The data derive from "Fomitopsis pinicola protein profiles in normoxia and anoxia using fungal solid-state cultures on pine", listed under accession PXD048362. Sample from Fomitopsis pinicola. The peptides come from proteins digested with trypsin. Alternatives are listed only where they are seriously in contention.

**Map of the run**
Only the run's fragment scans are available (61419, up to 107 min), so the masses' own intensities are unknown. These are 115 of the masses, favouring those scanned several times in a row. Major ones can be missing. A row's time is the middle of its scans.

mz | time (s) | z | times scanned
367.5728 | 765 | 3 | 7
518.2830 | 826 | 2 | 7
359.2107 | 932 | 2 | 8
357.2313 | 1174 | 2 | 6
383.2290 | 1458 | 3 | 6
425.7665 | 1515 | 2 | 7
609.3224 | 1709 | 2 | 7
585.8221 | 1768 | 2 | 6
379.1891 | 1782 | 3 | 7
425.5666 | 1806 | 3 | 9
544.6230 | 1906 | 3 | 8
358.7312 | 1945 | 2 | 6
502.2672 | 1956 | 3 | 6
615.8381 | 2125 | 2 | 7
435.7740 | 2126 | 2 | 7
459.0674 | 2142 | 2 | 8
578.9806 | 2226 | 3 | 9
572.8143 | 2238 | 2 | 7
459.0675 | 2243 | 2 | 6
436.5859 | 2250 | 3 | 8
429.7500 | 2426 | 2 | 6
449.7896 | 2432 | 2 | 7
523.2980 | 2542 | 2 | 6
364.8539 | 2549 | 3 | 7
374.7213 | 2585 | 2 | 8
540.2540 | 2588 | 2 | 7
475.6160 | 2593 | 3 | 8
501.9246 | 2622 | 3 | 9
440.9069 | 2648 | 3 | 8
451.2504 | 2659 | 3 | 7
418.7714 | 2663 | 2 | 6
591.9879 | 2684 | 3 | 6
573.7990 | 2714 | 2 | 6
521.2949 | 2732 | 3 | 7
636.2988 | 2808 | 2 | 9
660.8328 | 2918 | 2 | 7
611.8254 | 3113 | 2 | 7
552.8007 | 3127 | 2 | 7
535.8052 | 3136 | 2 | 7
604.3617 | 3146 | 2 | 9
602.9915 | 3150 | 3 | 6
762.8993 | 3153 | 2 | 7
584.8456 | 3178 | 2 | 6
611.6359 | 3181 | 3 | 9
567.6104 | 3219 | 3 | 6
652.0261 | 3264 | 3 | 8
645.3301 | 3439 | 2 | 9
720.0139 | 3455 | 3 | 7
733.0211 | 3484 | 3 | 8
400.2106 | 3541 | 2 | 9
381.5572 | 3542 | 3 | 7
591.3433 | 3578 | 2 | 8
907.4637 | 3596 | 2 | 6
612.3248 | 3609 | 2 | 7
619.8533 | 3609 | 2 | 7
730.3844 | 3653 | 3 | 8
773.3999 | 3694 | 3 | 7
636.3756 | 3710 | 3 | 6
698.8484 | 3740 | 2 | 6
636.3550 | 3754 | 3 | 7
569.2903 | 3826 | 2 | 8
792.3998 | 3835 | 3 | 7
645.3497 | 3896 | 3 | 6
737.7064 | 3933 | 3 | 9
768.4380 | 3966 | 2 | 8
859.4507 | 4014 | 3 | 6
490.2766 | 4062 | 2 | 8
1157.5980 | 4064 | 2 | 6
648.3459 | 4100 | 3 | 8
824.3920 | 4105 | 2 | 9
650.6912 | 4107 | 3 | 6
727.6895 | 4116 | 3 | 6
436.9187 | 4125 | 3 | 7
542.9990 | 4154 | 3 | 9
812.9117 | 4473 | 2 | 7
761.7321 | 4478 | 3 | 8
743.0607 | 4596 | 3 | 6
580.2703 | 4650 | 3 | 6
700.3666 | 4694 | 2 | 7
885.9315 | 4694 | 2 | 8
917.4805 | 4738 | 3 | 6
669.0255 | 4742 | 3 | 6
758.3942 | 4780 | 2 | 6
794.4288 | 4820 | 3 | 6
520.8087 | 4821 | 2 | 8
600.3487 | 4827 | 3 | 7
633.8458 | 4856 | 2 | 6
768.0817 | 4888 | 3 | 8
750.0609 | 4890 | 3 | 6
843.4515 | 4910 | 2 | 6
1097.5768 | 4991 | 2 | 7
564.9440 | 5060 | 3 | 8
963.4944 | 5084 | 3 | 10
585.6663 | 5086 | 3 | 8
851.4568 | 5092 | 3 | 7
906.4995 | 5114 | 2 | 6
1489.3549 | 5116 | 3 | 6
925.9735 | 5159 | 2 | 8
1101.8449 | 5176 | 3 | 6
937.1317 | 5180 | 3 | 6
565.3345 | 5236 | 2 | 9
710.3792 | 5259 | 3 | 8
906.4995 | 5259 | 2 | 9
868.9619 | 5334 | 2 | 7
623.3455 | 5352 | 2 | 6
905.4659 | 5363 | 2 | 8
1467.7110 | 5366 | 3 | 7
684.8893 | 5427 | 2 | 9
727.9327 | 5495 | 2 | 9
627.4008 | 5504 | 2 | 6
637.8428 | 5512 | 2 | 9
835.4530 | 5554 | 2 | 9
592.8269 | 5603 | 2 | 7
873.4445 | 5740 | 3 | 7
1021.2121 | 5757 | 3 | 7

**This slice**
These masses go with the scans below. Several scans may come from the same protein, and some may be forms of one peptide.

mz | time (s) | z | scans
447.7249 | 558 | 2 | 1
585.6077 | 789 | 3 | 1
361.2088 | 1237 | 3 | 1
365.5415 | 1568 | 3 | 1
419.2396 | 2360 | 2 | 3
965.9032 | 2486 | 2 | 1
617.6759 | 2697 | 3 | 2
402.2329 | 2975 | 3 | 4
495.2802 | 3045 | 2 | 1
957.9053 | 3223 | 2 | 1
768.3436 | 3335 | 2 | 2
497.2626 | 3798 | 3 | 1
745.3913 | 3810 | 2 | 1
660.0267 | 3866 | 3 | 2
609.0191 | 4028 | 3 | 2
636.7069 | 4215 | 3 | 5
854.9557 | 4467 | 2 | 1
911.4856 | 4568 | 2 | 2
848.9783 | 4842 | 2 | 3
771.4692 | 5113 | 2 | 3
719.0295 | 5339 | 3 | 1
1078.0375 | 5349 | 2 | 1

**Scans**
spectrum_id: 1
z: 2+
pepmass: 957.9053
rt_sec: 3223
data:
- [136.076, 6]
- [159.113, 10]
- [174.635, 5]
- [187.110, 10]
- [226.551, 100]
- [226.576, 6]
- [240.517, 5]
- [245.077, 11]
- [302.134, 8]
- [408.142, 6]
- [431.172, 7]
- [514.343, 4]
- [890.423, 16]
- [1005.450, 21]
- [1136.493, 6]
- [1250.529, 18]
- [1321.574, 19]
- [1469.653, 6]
ID: SVDEYANMDAEDESLAR
Conf.: 99%
From: Rho GDP-dissociation inhibitor (FOMPIDRAFT_1022692, S8EHP0, Fomitopsis schrenkii)
Ion assignments: 890.423 -> y8; 1005.450 -> y9; 1136.493 -> y10; 1250.529 -> y11; 1321.574 -> y12; 187.110 -> b2; 302.134 -> b3; 431.172 -> b4; 159.113 -> a2; 245.077 -> internal DE; 408.142 -> internal DEY; 136.076 -> Y immonium

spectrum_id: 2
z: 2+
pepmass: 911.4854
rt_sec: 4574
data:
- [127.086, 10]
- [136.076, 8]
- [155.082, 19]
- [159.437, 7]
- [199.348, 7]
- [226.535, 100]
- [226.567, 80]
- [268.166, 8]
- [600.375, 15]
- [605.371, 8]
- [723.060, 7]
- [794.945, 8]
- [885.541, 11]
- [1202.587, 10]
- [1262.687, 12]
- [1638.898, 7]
ID: GPLYEYDVAITPATAIK
Conf.: 90%
From: Piwi domain-containing protein (FOMPIDRAFT_1026619, S8DHV9, Fomitopsis schrenkii)
Ion assignments: 600.375 -> y6; 885.541 -> y9; 1262.687 -> y12; 155.082 -> b2; 268.166 -> b3; 127.086 -> a2; 136.076 -> Y immonium

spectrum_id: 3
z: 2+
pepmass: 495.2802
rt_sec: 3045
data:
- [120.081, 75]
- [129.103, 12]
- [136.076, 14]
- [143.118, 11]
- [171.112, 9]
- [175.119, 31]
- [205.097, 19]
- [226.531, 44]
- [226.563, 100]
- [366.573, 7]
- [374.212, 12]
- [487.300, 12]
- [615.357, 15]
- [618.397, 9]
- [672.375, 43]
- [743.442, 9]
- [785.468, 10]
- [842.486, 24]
ID: FGLGQLAQR
Conf.: 99%
From: GCF C-terminal domain-containing protein (FOMPIDRAFT_1045433, S8EJR4, Fomitopsis schrenkii)
Ion assignments: 175.119 -> y1; 374.212 -> y3; 487.300 -> y4; 615.357 -> y5; 672.375 -> y6; 785.468 -> y7; 842.486 -> y8; 205.097 -> b2; 143.118 -> internal GL-CO; 171.112 -> internal GL; 120.081 -> F immonium

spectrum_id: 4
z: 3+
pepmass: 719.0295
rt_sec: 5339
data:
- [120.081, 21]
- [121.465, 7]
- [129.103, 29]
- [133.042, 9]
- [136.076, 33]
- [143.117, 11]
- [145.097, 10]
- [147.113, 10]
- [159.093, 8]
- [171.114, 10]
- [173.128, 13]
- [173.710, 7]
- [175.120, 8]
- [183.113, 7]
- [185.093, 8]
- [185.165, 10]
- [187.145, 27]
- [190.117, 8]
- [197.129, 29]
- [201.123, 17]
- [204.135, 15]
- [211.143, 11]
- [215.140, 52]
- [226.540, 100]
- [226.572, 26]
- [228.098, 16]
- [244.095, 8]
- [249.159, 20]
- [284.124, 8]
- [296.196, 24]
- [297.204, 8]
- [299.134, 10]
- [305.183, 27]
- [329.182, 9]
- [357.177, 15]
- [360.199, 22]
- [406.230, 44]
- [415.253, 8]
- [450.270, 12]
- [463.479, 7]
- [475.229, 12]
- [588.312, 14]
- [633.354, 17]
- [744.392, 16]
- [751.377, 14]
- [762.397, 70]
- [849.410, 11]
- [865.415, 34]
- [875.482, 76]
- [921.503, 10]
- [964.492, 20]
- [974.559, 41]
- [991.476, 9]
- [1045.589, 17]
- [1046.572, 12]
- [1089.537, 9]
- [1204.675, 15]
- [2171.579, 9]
ID: YIQDIETQSLVNYLDGQR
Conf.: 90%
From: Piwi domain-containing protein (FOMPIDRAFT_1026619, S8DHV9, Fomitopsis schrenkii)
Ion assignments: 175.120 -> y1; 360.199 -> y3; 475.229 -> y4; 588.312 -> y5; 751.377 -> y6; 865.415 -> y7; 964.492 -> y8; 991.476 -> b8; 249.159 -> a2; 136.076 -> Y immonium

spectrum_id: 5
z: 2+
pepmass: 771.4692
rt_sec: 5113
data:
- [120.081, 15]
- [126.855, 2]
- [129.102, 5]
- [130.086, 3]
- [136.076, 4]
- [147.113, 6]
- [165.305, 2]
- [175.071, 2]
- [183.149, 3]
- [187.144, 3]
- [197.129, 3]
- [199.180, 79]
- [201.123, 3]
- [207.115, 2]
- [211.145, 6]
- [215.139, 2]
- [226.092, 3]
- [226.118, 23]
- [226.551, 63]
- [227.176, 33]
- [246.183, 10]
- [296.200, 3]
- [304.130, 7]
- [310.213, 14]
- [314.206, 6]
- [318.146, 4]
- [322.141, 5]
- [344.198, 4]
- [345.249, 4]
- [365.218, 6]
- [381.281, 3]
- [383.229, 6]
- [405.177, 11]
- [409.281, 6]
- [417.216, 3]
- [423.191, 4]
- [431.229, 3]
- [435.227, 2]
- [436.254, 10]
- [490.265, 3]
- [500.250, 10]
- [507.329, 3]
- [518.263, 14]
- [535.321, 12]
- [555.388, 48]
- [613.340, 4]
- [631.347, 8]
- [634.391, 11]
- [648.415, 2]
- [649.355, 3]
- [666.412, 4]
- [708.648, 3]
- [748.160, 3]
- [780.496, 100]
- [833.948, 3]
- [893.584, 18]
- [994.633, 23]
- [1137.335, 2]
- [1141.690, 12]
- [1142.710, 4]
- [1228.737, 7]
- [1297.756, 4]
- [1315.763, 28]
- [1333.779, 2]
ID: LISSFTLPQPLVVK
Conf.: 99%
From: Piwi domain-containing protein (FOMPIDRAFT_1026619, S8DHV9, Fomitopsis schrenkii)
Ion assignments: 147.113 -> y1; 246.183 -> y2; 345.249 -> y3; 555.388 -> y5; 780.496 -> y7; 893.584 -> y8; 994.633 -> y9; 1141.690 -> y10; 1228.737 -> y11; 1315.763 -> y12; 227.176 -> b2; 314.206 -> b3; 649.355 -> b6; 129.102 -> y1-H2O; 130.086 -> y1-NH3; 666.412 -> y6-NH3; 1297.756 -> y12-H2O; 296.200 -> b3-H2O; 383.229 -> b4-H2O; 631.347 -> b6-H2O; 199.180 -> a2; 175.071 -> internal SS; 183.149 -> internal LP-CO; 187.144 -> internal TL-CO; 197.129 -> internal TL-H2O; 201.123 -> internal IS; 211.145 -> internal LP; 215.139 -> internal TL; 226.118 -> internal PQ; 304.130 -> internal SSF-H2O; 310.213 -> internal PLV; 322.141 -> internal SSF; 409.281 -> internal PLVV; 435.227 -> internal ISSF; 436.254 -> internal LPQP; 535.321 -> internal PQPLV; 634.391 -> internal PQPLVV; 120.081 -> F immonium

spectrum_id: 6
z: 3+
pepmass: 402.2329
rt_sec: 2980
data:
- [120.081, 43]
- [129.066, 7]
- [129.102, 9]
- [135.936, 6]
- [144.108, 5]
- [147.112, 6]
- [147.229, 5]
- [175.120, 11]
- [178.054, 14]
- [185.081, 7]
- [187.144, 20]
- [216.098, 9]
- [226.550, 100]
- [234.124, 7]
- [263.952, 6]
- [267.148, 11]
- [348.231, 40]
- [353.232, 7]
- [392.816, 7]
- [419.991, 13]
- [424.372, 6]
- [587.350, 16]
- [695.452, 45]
ID: TNFFPVRVPK
Conf.: 90%
From: Piwi domain-containing protein (FOMPIDRAFT_1026619, S8DHV9, Fomitopsis schrenkii)
Ion assignments: 147.112 -> y1; 695.452 -> y6; 348.231 -> y6++; 216.098 -> b2; 129.102 -> y1-H2O; 353.232 -> internal PVR; 120.081 -> F immonium

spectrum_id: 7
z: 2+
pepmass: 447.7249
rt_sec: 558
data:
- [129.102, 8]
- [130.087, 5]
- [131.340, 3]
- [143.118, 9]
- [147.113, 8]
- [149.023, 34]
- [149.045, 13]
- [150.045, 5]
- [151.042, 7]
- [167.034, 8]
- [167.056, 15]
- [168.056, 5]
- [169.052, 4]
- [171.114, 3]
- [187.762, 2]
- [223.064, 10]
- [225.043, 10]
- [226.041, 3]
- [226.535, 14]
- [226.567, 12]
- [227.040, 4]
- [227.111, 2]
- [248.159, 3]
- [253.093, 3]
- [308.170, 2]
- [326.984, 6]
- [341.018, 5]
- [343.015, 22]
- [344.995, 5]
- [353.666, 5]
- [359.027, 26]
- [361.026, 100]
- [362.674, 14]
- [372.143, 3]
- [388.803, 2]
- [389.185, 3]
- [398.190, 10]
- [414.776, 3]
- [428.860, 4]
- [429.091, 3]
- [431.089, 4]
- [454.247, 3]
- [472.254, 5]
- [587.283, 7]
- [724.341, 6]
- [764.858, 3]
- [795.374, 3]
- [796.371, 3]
ID: VAHDHSTK
Conf.: 99%
From: Piwi domain-containing protein (FOMPIDRAFT_1026619, S8DHV9, Fomitopsis schrenkii)
Ion assignments: 147.113 -> y1; 248.159 -> y2; 472.254 -> y4; 587.283 -> y5; 724.341 -> y6; 362.674 -> y6++; 795.374 -> y7; 398.190 -> y7++; 171.114 -> b2; 308.170 -> b3; 129.102 -> y1-H2O; 130.087 -> y1-NH3; 454.247 -> y4-H2O; 353.666 -> y6-H2O++; 389.185 -> y7-H2O++; 143.118 -> a2

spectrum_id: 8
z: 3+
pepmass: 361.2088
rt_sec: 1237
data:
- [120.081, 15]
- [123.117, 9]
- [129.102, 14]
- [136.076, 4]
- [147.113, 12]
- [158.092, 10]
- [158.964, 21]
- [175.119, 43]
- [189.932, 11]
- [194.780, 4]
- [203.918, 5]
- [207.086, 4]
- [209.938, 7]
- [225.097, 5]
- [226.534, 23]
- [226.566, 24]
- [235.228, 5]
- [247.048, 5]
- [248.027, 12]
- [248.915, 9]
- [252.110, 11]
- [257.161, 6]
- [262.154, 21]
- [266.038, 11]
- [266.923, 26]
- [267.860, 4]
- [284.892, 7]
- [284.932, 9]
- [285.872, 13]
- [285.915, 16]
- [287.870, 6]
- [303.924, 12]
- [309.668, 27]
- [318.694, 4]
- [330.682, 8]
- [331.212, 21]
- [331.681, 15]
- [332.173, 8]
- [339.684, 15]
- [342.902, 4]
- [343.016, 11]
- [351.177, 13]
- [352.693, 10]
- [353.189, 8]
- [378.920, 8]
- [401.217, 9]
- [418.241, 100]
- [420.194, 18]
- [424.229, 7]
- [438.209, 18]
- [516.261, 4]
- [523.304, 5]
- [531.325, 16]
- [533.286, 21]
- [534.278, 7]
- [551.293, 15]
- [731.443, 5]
ID: VNHSIISGVR
Conf.: 99%
From: Rho GDP-dissociation inhibitor (FOMPIDRAFT_1022692, S8EHP0, Fomitopsis schrenkii)
Ion assignments: 175.119 -> y1; 331.212 -> y3; 418.241 -> y4; 531.325 -> y5; 731.443 -> y7; 351.177 -> b3; 438.209 -> b4; 551.293 -> b5; 158.092 -> y1-NH3; 257.161 -> y2-NH3; 401.217 -> y4-NH3; 420.194 -> b4-H2O; 533.286 -> b5-H2O

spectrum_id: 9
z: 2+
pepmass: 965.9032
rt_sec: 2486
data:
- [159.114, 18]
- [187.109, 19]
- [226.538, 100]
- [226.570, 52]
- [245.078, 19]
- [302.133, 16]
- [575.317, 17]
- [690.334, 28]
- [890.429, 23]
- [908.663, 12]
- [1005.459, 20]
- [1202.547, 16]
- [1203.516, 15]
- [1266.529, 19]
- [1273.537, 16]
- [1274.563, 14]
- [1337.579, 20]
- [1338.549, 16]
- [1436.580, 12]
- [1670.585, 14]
Compared with scan 1, this peptide measures about 16.00 Da heavier. Shared peaks include that scan's b2, b3, y8 and y9. Moved by the same mass: scan 1's y11 to 1266.529, y12 to 1337.579.
ID: SVDEYANM(ox)DAEDESLAR
Conf.: 99%
From: Rho GDP-dissociation inhibitor (FOMPIDRAFT_1022692, S8EHP0, Fomitopsis schrenkii)
Ion assignments: 575.317 -> y5; 690.334 -> y6; 890.429 -> y8; 1005.459 -> y9; 1266.529 -> y11; 1337.579 -> y12; 187.109 -> b2; 302.133 -> b3; 159.114 -> a2

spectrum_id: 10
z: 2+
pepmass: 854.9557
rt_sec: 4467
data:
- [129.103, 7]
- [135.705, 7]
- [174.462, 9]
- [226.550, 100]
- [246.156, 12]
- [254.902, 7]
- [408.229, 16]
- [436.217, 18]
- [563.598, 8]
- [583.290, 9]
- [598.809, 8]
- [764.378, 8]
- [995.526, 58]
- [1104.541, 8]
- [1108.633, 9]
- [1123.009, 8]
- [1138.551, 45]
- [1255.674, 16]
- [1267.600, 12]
ID: EPAGVFLPGVPANVDAR
Conf.: 90%
From: Piwi domain-containing protein (FOMPIDRAFT_1026619, S8DHV9, Fomitopsis schrenkii)
Ion assignments: 246.156 -> y2; 995.526 -> y10; 1108.633 -> y11; 1255.674 -> y12; 436.217 -> b5-H2O; 583.290 -> b6-H2O

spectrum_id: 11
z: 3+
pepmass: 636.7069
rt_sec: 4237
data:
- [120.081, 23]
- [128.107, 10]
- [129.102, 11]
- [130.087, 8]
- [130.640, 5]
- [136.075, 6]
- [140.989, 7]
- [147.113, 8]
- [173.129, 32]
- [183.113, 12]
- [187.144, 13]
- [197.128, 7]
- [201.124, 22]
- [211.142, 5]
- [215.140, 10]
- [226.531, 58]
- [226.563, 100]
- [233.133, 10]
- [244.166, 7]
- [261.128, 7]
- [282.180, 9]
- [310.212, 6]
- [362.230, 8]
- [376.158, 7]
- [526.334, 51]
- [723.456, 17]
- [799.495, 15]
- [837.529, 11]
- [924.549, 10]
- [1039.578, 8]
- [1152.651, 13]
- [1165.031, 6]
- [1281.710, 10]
ID: VTVLTLELDSPTLPPGKK
Conf.: 90%
From: Rho GDP-dissociation inhibitor (FOMPIDRAFT_1022692, S8EHP0, Fomitopsis schrenkii)
Ion assignments: 147.113 -> y1; 526.334 -> y5; 837.529 -> y8; 924.549 -> y9; 1039.578 -> y10; 1152.651 -> y11; 1281.710 -> y12; 201.124 -> b2; 129.102 -> y1-H2O; 130.087 -> y1-NH3; 362.230 -> y7-NH3++; 183.113 -> b2-H2O; 282.180 -> b3-H2O; 173.129 -> a2

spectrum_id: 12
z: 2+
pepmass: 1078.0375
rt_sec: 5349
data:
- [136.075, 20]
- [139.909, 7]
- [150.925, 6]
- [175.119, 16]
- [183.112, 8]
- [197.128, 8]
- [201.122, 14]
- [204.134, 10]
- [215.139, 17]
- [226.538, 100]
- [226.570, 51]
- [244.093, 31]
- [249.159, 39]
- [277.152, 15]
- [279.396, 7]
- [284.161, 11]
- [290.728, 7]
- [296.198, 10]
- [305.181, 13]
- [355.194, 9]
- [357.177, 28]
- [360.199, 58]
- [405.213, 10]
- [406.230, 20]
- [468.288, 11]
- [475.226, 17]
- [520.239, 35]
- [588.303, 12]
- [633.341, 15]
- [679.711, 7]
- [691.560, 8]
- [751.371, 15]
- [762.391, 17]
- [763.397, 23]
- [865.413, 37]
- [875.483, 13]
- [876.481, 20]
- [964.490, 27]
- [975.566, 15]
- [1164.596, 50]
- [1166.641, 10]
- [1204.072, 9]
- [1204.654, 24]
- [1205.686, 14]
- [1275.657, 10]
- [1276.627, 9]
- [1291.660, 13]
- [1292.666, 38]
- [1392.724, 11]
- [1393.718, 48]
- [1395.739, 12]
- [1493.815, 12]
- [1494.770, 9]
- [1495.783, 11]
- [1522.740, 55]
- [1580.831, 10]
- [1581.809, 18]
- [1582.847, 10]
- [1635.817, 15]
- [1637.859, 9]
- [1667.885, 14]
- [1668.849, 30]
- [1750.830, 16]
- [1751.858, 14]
Same neutral mass as scan 4, in a different charge state and at about the same time. The peaks in common include that scan's y1, y3, y4, y5, y6, y7 and y8.
ID: YIQDIETQSLVNYLDGQR
Conf.: 99%
From: Piwi domain-containing protein (FOMPIDRAFT_1026619, S8DHV9, Fomitopsis schrenkii)
Ion assignments: 175.119 -> y1; 360.199 -> y3; 475.226 -> y4; 588.303 -> y5; 751.371 -> y6; 865.413 -> y7; 964.490 -> y8; 1164.596 -> y10; 1292.666 -> y11; 1393.718 -> y12; 1522.740 -> y13; 1635.817 -> y14; 1750.830 -> y15; 277.152 -> b2; 405.213 -> b3; 520.239 -> b4; 249.159 -> a2; 183.112 -> internal SL-H2O; 201.122 -> internal SL; 244.093 -> internal QD; 357.177 -> internal IQD; 136.075 -> Y immonium

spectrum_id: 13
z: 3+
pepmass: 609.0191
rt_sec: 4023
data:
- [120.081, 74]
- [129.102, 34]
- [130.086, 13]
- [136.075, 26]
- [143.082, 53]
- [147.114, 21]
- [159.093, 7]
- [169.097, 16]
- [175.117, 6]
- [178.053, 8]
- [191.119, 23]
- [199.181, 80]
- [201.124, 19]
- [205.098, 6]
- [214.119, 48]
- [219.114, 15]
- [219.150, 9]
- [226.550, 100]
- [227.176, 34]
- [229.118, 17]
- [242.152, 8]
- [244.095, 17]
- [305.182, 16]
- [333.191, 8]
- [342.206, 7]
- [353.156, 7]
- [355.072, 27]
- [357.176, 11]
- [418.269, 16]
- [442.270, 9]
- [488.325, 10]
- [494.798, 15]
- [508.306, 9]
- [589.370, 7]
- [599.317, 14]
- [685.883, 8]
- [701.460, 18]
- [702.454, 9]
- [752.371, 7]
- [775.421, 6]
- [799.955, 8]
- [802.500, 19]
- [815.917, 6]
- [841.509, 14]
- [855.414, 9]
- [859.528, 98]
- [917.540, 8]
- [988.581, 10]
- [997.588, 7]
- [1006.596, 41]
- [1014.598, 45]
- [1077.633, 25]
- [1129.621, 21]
ID: LILDLQDPSQLTNVKK
Conf.: 99%
From: Rho GDP-dissociation inhibitor (FOMPIDRAFT_1022692, S8EHP0, Fomitopsis schrenkii)
Ion assignments: 147.114 -> y1; 488.325 -> y4; 589.370 -> y5; 702.454 -> y6; 917.540 -> y8; 1014.598 -> y9; 1129.621 -> y10; 685.883 -> y12++; 799.955 -> y14++; 227.176 -> b2; 129.102 -> y1-H2O; 130.086 -> y1-NH3; 199.181 -> a2; 342.206 -> internal ILD; 357.176 -> internal DLQ

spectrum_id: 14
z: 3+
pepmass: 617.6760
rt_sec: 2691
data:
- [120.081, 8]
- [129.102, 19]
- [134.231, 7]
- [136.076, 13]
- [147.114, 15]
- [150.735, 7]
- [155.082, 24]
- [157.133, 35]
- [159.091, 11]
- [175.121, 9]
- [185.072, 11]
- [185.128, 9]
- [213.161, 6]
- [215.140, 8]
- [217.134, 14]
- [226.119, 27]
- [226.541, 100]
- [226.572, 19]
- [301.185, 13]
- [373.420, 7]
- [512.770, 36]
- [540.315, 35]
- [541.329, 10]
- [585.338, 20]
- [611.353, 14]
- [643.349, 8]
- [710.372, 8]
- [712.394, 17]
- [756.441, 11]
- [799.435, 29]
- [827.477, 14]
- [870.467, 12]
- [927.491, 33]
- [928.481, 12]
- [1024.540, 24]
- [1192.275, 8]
ID: WKASLGIAPGASTAPAAGPK
Conf.: 99%
From: Rho GDP-dissociation inhibitor (FOMPIDRAFT_1022692, S8EHP0, Fomitopsis schrenkii)
Ion assignments: 147.114 -> y1; 301.185 -> y3; 540.315 -> y6; 611.353 -> y7; 712.394 -> y8; 799.435 -> y9; 870.467 -> y10; 927.491 -> y11; 1024.540 -> y12; 512.770 -> y12++; 643.349 -> b6; 756.441 -> b7; 827.477 -> b8; 129.102 -> y1-H2O; 155.082 -> internal PG; 157.133 -> internal IA-CO; 185.128 -> internal IA; 226.119 -> internal APG; 159.091 -> W immonium

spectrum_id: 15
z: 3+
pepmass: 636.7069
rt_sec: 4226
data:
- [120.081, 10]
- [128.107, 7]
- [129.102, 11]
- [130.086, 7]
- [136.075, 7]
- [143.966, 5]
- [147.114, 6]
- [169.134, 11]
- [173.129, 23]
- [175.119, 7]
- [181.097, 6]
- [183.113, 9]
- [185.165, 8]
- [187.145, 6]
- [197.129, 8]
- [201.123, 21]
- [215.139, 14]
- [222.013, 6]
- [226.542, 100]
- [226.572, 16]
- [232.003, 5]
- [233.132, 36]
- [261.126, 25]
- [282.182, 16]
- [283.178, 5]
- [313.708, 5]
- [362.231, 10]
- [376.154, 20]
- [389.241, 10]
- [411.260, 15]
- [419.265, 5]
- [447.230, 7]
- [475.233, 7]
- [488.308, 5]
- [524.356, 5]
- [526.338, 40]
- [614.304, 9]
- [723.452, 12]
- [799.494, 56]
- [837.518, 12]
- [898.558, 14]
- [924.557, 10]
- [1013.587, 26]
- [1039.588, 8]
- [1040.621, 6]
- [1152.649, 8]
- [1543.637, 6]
The same precursor as scan 11 and at about the same time. Recurring here: scan 11's b2, y1, y5, y8, y9 and y10.
ID: VTVLTLELDSPTLPPGKK
Conf.: 90%
From: Rho GDP-dissociation inhibitor (FOMPIDRAFT_1022692, S8EHP0, Fomitopsis schrenkii)
Ion assignments: 147.114 -> y1; 526.338 -> y5; 837.518 -> y8; 419.265 -> y8++; 924.557 -> y9; 1039.588 -> y10; 201.123 -> b2; 129.102 -> y1-H2O; 130.086 -> y1-NH3; 723.452 -> y7-NH3; 362.231 -> y7-NH3++; 183.113 -> b2-H2O; 282.182 -> b3-H2O; 173.129 -> a2; 283.178 -> internal PGK
Probably co-isolated: M(ox)LDVPTLVIEK, charge 2, m/z 637.36; its peaks: 261.126 -> b2; 376.154 -> b3; 389.241 -> y3; 488.308 -> y4; 799.494 -> y7; 1013.587 -> y9

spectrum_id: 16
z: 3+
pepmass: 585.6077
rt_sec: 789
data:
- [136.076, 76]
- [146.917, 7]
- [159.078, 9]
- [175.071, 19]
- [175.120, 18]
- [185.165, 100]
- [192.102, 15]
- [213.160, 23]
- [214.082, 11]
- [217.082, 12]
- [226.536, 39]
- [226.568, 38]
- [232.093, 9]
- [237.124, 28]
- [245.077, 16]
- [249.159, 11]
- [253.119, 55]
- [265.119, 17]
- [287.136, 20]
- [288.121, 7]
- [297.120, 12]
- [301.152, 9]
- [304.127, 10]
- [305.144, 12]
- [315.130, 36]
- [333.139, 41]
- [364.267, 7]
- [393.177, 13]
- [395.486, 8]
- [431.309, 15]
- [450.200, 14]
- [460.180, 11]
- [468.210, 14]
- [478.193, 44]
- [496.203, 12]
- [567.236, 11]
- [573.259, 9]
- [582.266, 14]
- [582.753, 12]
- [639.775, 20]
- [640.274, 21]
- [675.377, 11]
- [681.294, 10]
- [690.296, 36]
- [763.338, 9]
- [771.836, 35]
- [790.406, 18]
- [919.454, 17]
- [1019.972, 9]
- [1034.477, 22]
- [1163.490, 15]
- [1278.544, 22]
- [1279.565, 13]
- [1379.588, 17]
ID: VIYTDEDEDEDKKR
Conf.: 99%
From: Piwi domain-containing protein (FOMPIDRAFT_1026619, S8DHV9, Fomitopsis schrenkii)
Ion assignments: 175.120 -> y1; 431.309 -> y3; 675.377 -> y5; 790.406 -> y6; 919.454 -> y7; 1034.477 -> y8; 582.266 -> y9++; 1278.544 -> y10; 639.775 -> y10++; 1379.588 -> y11; 690.296 -> y11++; 771.836 -> y12++; 213.160 -> b2; 573.259 -> y9-H2O++; 681.294 -> y11-H2O++; 185.165 -> a2; 217.082 -> internal TD; 237.124 -> internal YT-CO; 245.077 -> internal DE; 265.119 -> internal YT; 136.076 -> Y immonium; 640.274 -> y10++ isotope

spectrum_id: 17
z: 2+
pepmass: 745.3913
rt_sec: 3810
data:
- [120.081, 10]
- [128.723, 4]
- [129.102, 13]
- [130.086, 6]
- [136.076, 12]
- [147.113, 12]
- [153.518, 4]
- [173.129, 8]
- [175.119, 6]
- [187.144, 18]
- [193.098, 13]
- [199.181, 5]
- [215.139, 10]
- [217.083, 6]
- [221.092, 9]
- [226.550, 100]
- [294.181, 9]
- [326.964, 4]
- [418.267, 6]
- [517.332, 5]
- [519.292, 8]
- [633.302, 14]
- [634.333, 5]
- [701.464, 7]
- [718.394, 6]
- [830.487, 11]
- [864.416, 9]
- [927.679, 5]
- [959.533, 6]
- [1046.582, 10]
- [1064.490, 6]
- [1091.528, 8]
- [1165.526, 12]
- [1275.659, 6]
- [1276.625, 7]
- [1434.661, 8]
ID: LTDNSEEALVASLK
Conf.: 99%
From: Piwi domain-containing protein (FOMPIDRAFT_1026619, S8DHV9, Fomitopsis schrenkii)
Ion assignments: 147.113 -> y1; 418.267 -> y4; 517.332 -> y5; 701.464 -> y7; 830.487 -> y8; 959.533 -> y9; 1046.582 -> y10; 1275.659 -> y12; 215.139 -> b2; 129.102 -> y1-H2O; 130.086 -> y1-NH3; 187.144 -> a2

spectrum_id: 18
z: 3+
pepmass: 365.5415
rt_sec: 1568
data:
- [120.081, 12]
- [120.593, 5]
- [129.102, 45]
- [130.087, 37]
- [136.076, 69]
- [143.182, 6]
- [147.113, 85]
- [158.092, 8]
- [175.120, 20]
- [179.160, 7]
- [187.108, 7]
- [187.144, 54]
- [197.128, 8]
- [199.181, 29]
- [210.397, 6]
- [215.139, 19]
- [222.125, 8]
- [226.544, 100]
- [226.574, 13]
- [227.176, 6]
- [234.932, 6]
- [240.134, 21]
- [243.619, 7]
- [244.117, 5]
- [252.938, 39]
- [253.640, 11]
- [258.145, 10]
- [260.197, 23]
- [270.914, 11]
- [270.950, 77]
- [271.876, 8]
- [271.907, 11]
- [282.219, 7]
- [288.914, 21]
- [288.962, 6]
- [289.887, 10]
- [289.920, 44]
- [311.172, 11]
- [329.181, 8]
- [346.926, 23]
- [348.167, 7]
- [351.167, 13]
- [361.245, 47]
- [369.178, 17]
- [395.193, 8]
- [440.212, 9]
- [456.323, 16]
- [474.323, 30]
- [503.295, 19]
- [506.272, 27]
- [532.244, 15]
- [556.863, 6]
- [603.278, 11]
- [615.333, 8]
ID: EKEYALTIK
Conf.: 95%
From: Piwi domain-containing protein (FOMPIDRAFT_1026619, S8DHV9, Fomitopsis schrenkii)
Ion assignments: 147.113 -> y1; 260.197 -> y2; 361.245 -> y3; 258.145 -> b2; 129.102 -> y1-H2O; 130.087 -> y1-NH3; 456.323 -> y4-H2O; 240.134 -> b2-H2O; 369.178 -> b3-H2O; 532.244 -> b4-H2O; 603.278 -> b5-H2O; 136.076 -> Y immonium

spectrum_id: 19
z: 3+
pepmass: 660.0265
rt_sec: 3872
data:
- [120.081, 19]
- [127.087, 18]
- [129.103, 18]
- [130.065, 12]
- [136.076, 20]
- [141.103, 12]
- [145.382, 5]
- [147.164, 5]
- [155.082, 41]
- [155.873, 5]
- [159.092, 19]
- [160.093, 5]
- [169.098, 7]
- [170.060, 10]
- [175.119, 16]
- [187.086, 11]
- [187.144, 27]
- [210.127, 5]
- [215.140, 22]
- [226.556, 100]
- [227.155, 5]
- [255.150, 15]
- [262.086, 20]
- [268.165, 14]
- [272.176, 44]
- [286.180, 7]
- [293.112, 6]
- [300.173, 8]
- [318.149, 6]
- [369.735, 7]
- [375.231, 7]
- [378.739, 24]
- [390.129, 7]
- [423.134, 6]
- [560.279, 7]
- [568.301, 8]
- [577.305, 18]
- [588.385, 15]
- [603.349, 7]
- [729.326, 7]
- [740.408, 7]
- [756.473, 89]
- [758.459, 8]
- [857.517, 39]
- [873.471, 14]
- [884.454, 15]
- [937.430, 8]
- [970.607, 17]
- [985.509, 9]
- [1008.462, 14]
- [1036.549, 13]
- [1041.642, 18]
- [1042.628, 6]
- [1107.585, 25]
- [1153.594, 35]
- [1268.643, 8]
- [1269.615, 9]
Relative to scan 2, the neutral mass is about 156.10 Da heavier. The peaks in common include scan 2's b2 and b3. Shifted by that mass: scan 2's y6 to 756.473 (y7 here), y9 to 1041.642 (y10 here).
ID: GPLYEYDVAITPATAIKR
Conf.: 99%
From: Piwi domain-containing protein (FOMPIDRAFT_1026619, S8DHV9, Fomitopsis schrenkii)
Ion assignments: 175.119 -> y1; 588.385 -> y5; 756.473 -> y7; 378.739 -> y7++; 857.517 -> y8; 970.607 -> y9; 1041.642 -> y10; 155.082 -> b2; 268.165 -> b3; 560.279 -> b5; 937.430 -> b8; 1008.462 -> b9; 286.180 -> y5-NH3++; 369.735 -> y7-H2O++; 127.087 -> a2; 136.076 -> Y immonium

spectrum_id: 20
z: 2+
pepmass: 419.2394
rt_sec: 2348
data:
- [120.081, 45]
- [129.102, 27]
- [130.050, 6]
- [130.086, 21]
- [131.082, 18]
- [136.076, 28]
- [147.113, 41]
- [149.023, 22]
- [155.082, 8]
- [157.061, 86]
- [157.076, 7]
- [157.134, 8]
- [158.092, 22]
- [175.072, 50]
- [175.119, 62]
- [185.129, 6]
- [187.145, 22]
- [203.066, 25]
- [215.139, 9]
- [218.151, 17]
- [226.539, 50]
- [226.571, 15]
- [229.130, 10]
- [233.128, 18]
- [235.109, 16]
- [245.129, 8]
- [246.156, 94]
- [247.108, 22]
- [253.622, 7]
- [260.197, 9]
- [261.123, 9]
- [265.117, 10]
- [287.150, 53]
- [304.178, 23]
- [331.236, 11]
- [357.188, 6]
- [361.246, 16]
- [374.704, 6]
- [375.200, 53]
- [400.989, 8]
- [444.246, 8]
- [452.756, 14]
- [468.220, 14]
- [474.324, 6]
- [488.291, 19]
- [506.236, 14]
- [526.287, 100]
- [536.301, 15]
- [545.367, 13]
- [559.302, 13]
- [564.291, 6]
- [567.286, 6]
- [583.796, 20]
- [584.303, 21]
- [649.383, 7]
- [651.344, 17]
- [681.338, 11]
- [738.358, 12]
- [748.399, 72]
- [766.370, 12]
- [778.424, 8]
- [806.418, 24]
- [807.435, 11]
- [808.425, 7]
Relative to scan 18, this peptide measures about 257.14 Da lighter. Recurring here: scan 18's y1, y2 and y3.
ID: EYALTIK
Conf.: 85%
Competing matches: something else (confidence 15%)
From: Piwi domain-containing protein (FOMPIDRAFT_1026619, S8DHV9, Fomitopsis schrenkii)
Ion assignments: 147.113 -> y1; 260.197 -> y2; 361.246 -> y3; 474.324 -> y4; 545.367 -> y5; 129.102 -> y1-H2O; 130.086 -> y1-NH3; 265.117 -> a2; 136.076 -> Y immonium
Probably co-isolated: SDFRPYLEAR, charge 3, m/z 418.55; its peaks: 175.119 -> y1; 203.066 -> b2; 246.156 -> y2; 375.200 -> y3; 506.236 -> b4; 651.344 -> y5; 748.399 -> y6

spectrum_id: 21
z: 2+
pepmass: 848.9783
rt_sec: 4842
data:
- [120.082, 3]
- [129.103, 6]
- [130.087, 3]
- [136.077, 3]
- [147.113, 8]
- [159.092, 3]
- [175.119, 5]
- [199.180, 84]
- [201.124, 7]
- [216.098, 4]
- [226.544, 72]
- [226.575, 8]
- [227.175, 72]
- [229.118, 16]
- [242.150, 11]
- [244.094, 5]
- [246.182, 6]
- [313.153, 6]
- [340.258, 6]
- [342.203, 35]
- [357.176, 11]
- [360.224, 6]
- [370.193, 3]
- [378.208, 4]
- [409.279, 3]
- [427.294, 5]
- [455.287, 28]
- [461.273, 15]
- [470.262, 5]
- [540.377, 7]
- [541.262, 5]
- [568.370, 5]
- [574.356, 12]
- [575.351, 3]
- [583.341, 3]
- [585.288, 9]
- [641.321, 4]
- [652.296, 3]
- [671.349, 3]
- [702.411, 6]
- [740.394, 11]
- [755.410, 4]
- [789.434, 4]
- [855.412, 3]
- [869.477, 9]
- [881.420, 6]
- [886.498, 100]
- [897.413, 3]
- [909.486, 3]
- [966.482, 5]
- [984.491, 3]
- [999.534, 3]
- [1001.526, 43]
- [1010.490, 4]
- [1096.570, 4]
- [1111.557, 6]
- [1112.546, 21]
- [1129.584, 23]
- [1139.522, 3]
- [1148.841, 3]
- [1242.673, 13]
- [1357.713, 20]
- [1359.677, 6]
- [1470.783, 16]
Compared with scan 13, the neutral mass is about 128.09 Da lighter. Shared peaks include that scan's b2 and y1. Shifted by that mass: that scan's y4 to 360.224 (y3 here), y5 to 461.273 (y4 here), y6 to 574.356 (y5 here), y9 to 886.498 (y8 here), y10 to 1001.526 (y9 here).
ID: LILDLQDPSQLTNVK
Conf.: 99%
From: Rho GDP-dissociation inhibitor (FOMPIDRAFT_1022692, S8EHP0, Fomitopsis schrenkii)
Ion assignments: 147.113 -> y1; 246.182 -> y2; 360.224 -> y3; 461.273 -> y4; 574.356 -> y5; 702.411 -> y6; 886.498 -> y8; 1001.526 -> y9; 1129.584 -> y10; 1242.673 -> y11; 1470.783 -> y13; 227.175 -> b2; 340.258 -> b3; 455.287 -> b4; 568.370 -> b5; 129.103 -> y1-H2O; 130.087 -> y1-NH3; 869.477 -> y8-NH3; 984.491 -> y9-NH3; 199.180 -> a2; 427.294 -> a4; 540.377 -> a5; 201.124 -> internal LD-CO; 216.098 -> internal SQ; 229.118 -> internal LD; 242.150 -> internal LQ; 244.094 -> internal QD; 313.153 -> internal PSQ; 342.203 -> internal ILD; 357.176 -> internal DLQ; 470.262 -> internal LDLQ; 641.321 -> internal PSQLTN

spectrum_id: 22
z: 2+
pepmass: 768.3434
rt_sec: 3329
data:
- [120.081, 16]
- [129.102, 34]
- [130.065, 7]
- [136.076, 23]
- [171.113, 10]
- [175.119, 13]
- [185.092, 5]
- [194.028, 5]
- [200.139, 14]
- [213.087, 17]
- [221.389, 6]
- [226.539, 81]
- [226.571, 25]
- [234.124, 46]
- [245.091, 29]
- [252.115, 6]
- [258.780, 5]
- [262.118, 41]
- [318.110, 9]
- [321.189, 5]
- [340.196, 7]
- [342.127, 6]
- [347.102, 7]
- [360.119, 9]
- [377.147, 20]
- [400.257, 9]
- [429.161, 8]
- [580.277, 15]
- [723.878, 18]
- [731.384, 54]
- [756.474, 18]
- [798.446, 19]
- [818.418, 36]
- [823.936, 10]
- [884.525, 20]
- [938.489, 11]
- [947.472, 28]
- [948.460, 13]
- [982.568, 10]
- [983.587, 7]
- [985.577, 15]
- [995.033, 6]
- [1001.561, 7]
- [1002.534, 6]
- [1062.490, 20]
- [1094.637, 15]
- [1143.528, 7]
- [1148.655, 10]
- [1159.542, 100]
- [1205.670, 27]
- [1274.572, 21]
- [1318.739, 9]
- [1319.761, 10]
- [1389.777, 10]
ID: NFDPDESPSGMLAR
Conf.: 99%
From: Rho GDP-dissociation inhibitor (FOMPIDRAFT_1022692, S8EHP0, Fomitopsis schrenkii)
Ion assignments: 175.119 -> y1; 731.384 -> y7; 818.418 -> y8; 947.472 -> y9; 1062.490 -> y10; 1159.542 -> y11; 580.277 -> y11++; 1274.572 -> y12; 262.118 -> b2; 377.147 -> b3; 245.091 -> b2-NH3; 360.119 -> b3-NH3; 234.124 -> a2; 185.092 -> internal SP; 213.087 -> internal DP; 429.161 -> internal PDES; 120.081 -> F immonium
Probably co-isolated: AKINNSGILALGYTQSLRPGVK, charge 3, m/z 767.44; its peaks: 200.139 -> b2; 400.257 -> y4; 756.474 -> y7; 798.446 -> b8; 982.568 -> b10; 985.577 -> y9; 1205.670 -> y11; 1389.777 -> y13

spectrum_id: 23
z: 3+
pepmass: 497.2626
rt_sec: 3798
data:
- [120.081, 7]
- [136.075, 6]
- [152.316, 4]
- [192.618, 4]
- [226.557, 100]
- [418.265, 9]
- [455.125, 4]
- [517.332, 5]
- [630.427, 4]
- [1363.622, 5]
ID: LTDNSEEALVASLK
Conf.: 60%
Competing matches: something else (confidence 40%)
From: Piwi domain-containing protein (FOMPIDRAFT_1026619, S8DHV9, Fomitopsis schrenkii), if the peptide is right
Ion assignments: 418.265 -> y4; 517.332 -> y5; 630.427 -> y6

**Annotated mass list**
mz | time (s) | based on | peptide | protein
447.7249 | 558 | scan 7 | VAHDHSTK | Piwi domain-containing protein (S8DHV9)
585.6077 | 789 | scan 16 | VIYTDEDEDEDKKR | Piwi domain-containing protein (S8DHV9)
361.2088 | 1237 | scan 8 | VNHSIISGVR | Rho GDP-dissociation inhibitor (S8EHP0)
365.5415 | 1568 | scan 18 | EKEYALTIK | Piwi domain-containing protein (S8DHV9)
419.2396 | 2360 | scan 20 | EYALTIK | Piwi domain-containing protein (S8DHV9)
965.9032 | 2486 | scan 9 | SVDEYANM(ox)DAEDESLAR | Rho GDP-dissociation inhibitor (S8EHP0)
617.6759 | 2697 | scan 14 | WKASLGIAPGASTAPAAGPK | Rho GDP-dissociation inhibitor (S8EHP0)
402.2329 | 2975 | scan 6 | TNFFPVRVPK | Piwi domain-containing protein (S8DHV9)
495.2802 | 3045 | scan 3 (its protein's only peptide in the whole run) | FGLGQLAQR | GCF C-terminal domain-containing protein (S8EJR4) (rests on one peptide)
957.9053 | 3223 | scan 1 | SVDEYANMDAEDESLAR | Rho GDP-dissociation inhibitor (S8EHP0)
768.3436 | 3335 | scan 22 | NFDPDESPSGMLAR | Rho GDP-dissociation inhibitor (S8EHP0)
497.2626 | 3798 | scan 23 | LTDNSEEALVASLK (uncertain) | Piwi domain-containing protein (S8DHV9), if the peptide is right
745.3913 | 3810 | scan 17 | LTDNSEEALVASLK | Piwi domain-containing protein (S8DHV9)
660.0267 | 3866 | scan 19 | GPLYEYDVAITPATAIKR | Piwi domain-containing protein (S8DHV9)
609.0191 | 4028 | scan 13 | LILDLQDPSQLTNVKK | Rho GDP-dissociation inhibitor (S8EHP0)
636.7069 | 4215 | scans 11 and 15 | VTVLTLELDSPTLPPGKK | Rho GDP-dissociation inhibitor (S8EHP0)
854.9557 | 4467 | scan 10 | EPAGVFLPGVPANVDAR | Piwi domain-containing protein (S8DHV9)
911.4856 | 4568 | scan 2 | GPLYEYDVAITPATAIK | Piwi domain-containing protein (S8DHV9)
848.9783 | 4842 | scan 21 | LILDLQDPSQLTNVK | Rho GDP-dissociation inhibitor (S8EHP0)
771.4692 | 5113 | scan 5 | LISSFTLPQPLVVK | Piwi domain-containing protein (S8DHV9)
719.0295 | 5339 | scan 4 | YIQDIETQSLVNYLDGQR | Piwi domain-containing protein (S8DHV9)
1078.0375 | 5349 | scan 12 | YIQDIETQSLVNYLDGQR | Piwi domain-containing protein (S8DHV9)

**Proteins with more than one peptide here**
- Scans 1, 8, 9, 11, 13, 14, 15, 21 and 22: 7 peptides of Rho GDP-dissociation inhibitor (FOMPIDRAFT_1022692, S8EHP0, Fomitopsis schrenkii). These scans cover residues 24-94, 113-122 and 156-169 of its 200 residues.
- Scans 2, 4, 5, 6, 7, 10, 12, 16, 17, 18, 19 and 20: 11 peptides of Piwi domain-containing protein (FOMPIDRAFT_1026619, S8DHV9, Fomitopsis schrenkii). These scans cover residues 95-125, 151-178 and 202-264 of its 986 residues. Scan 23 may belong here too.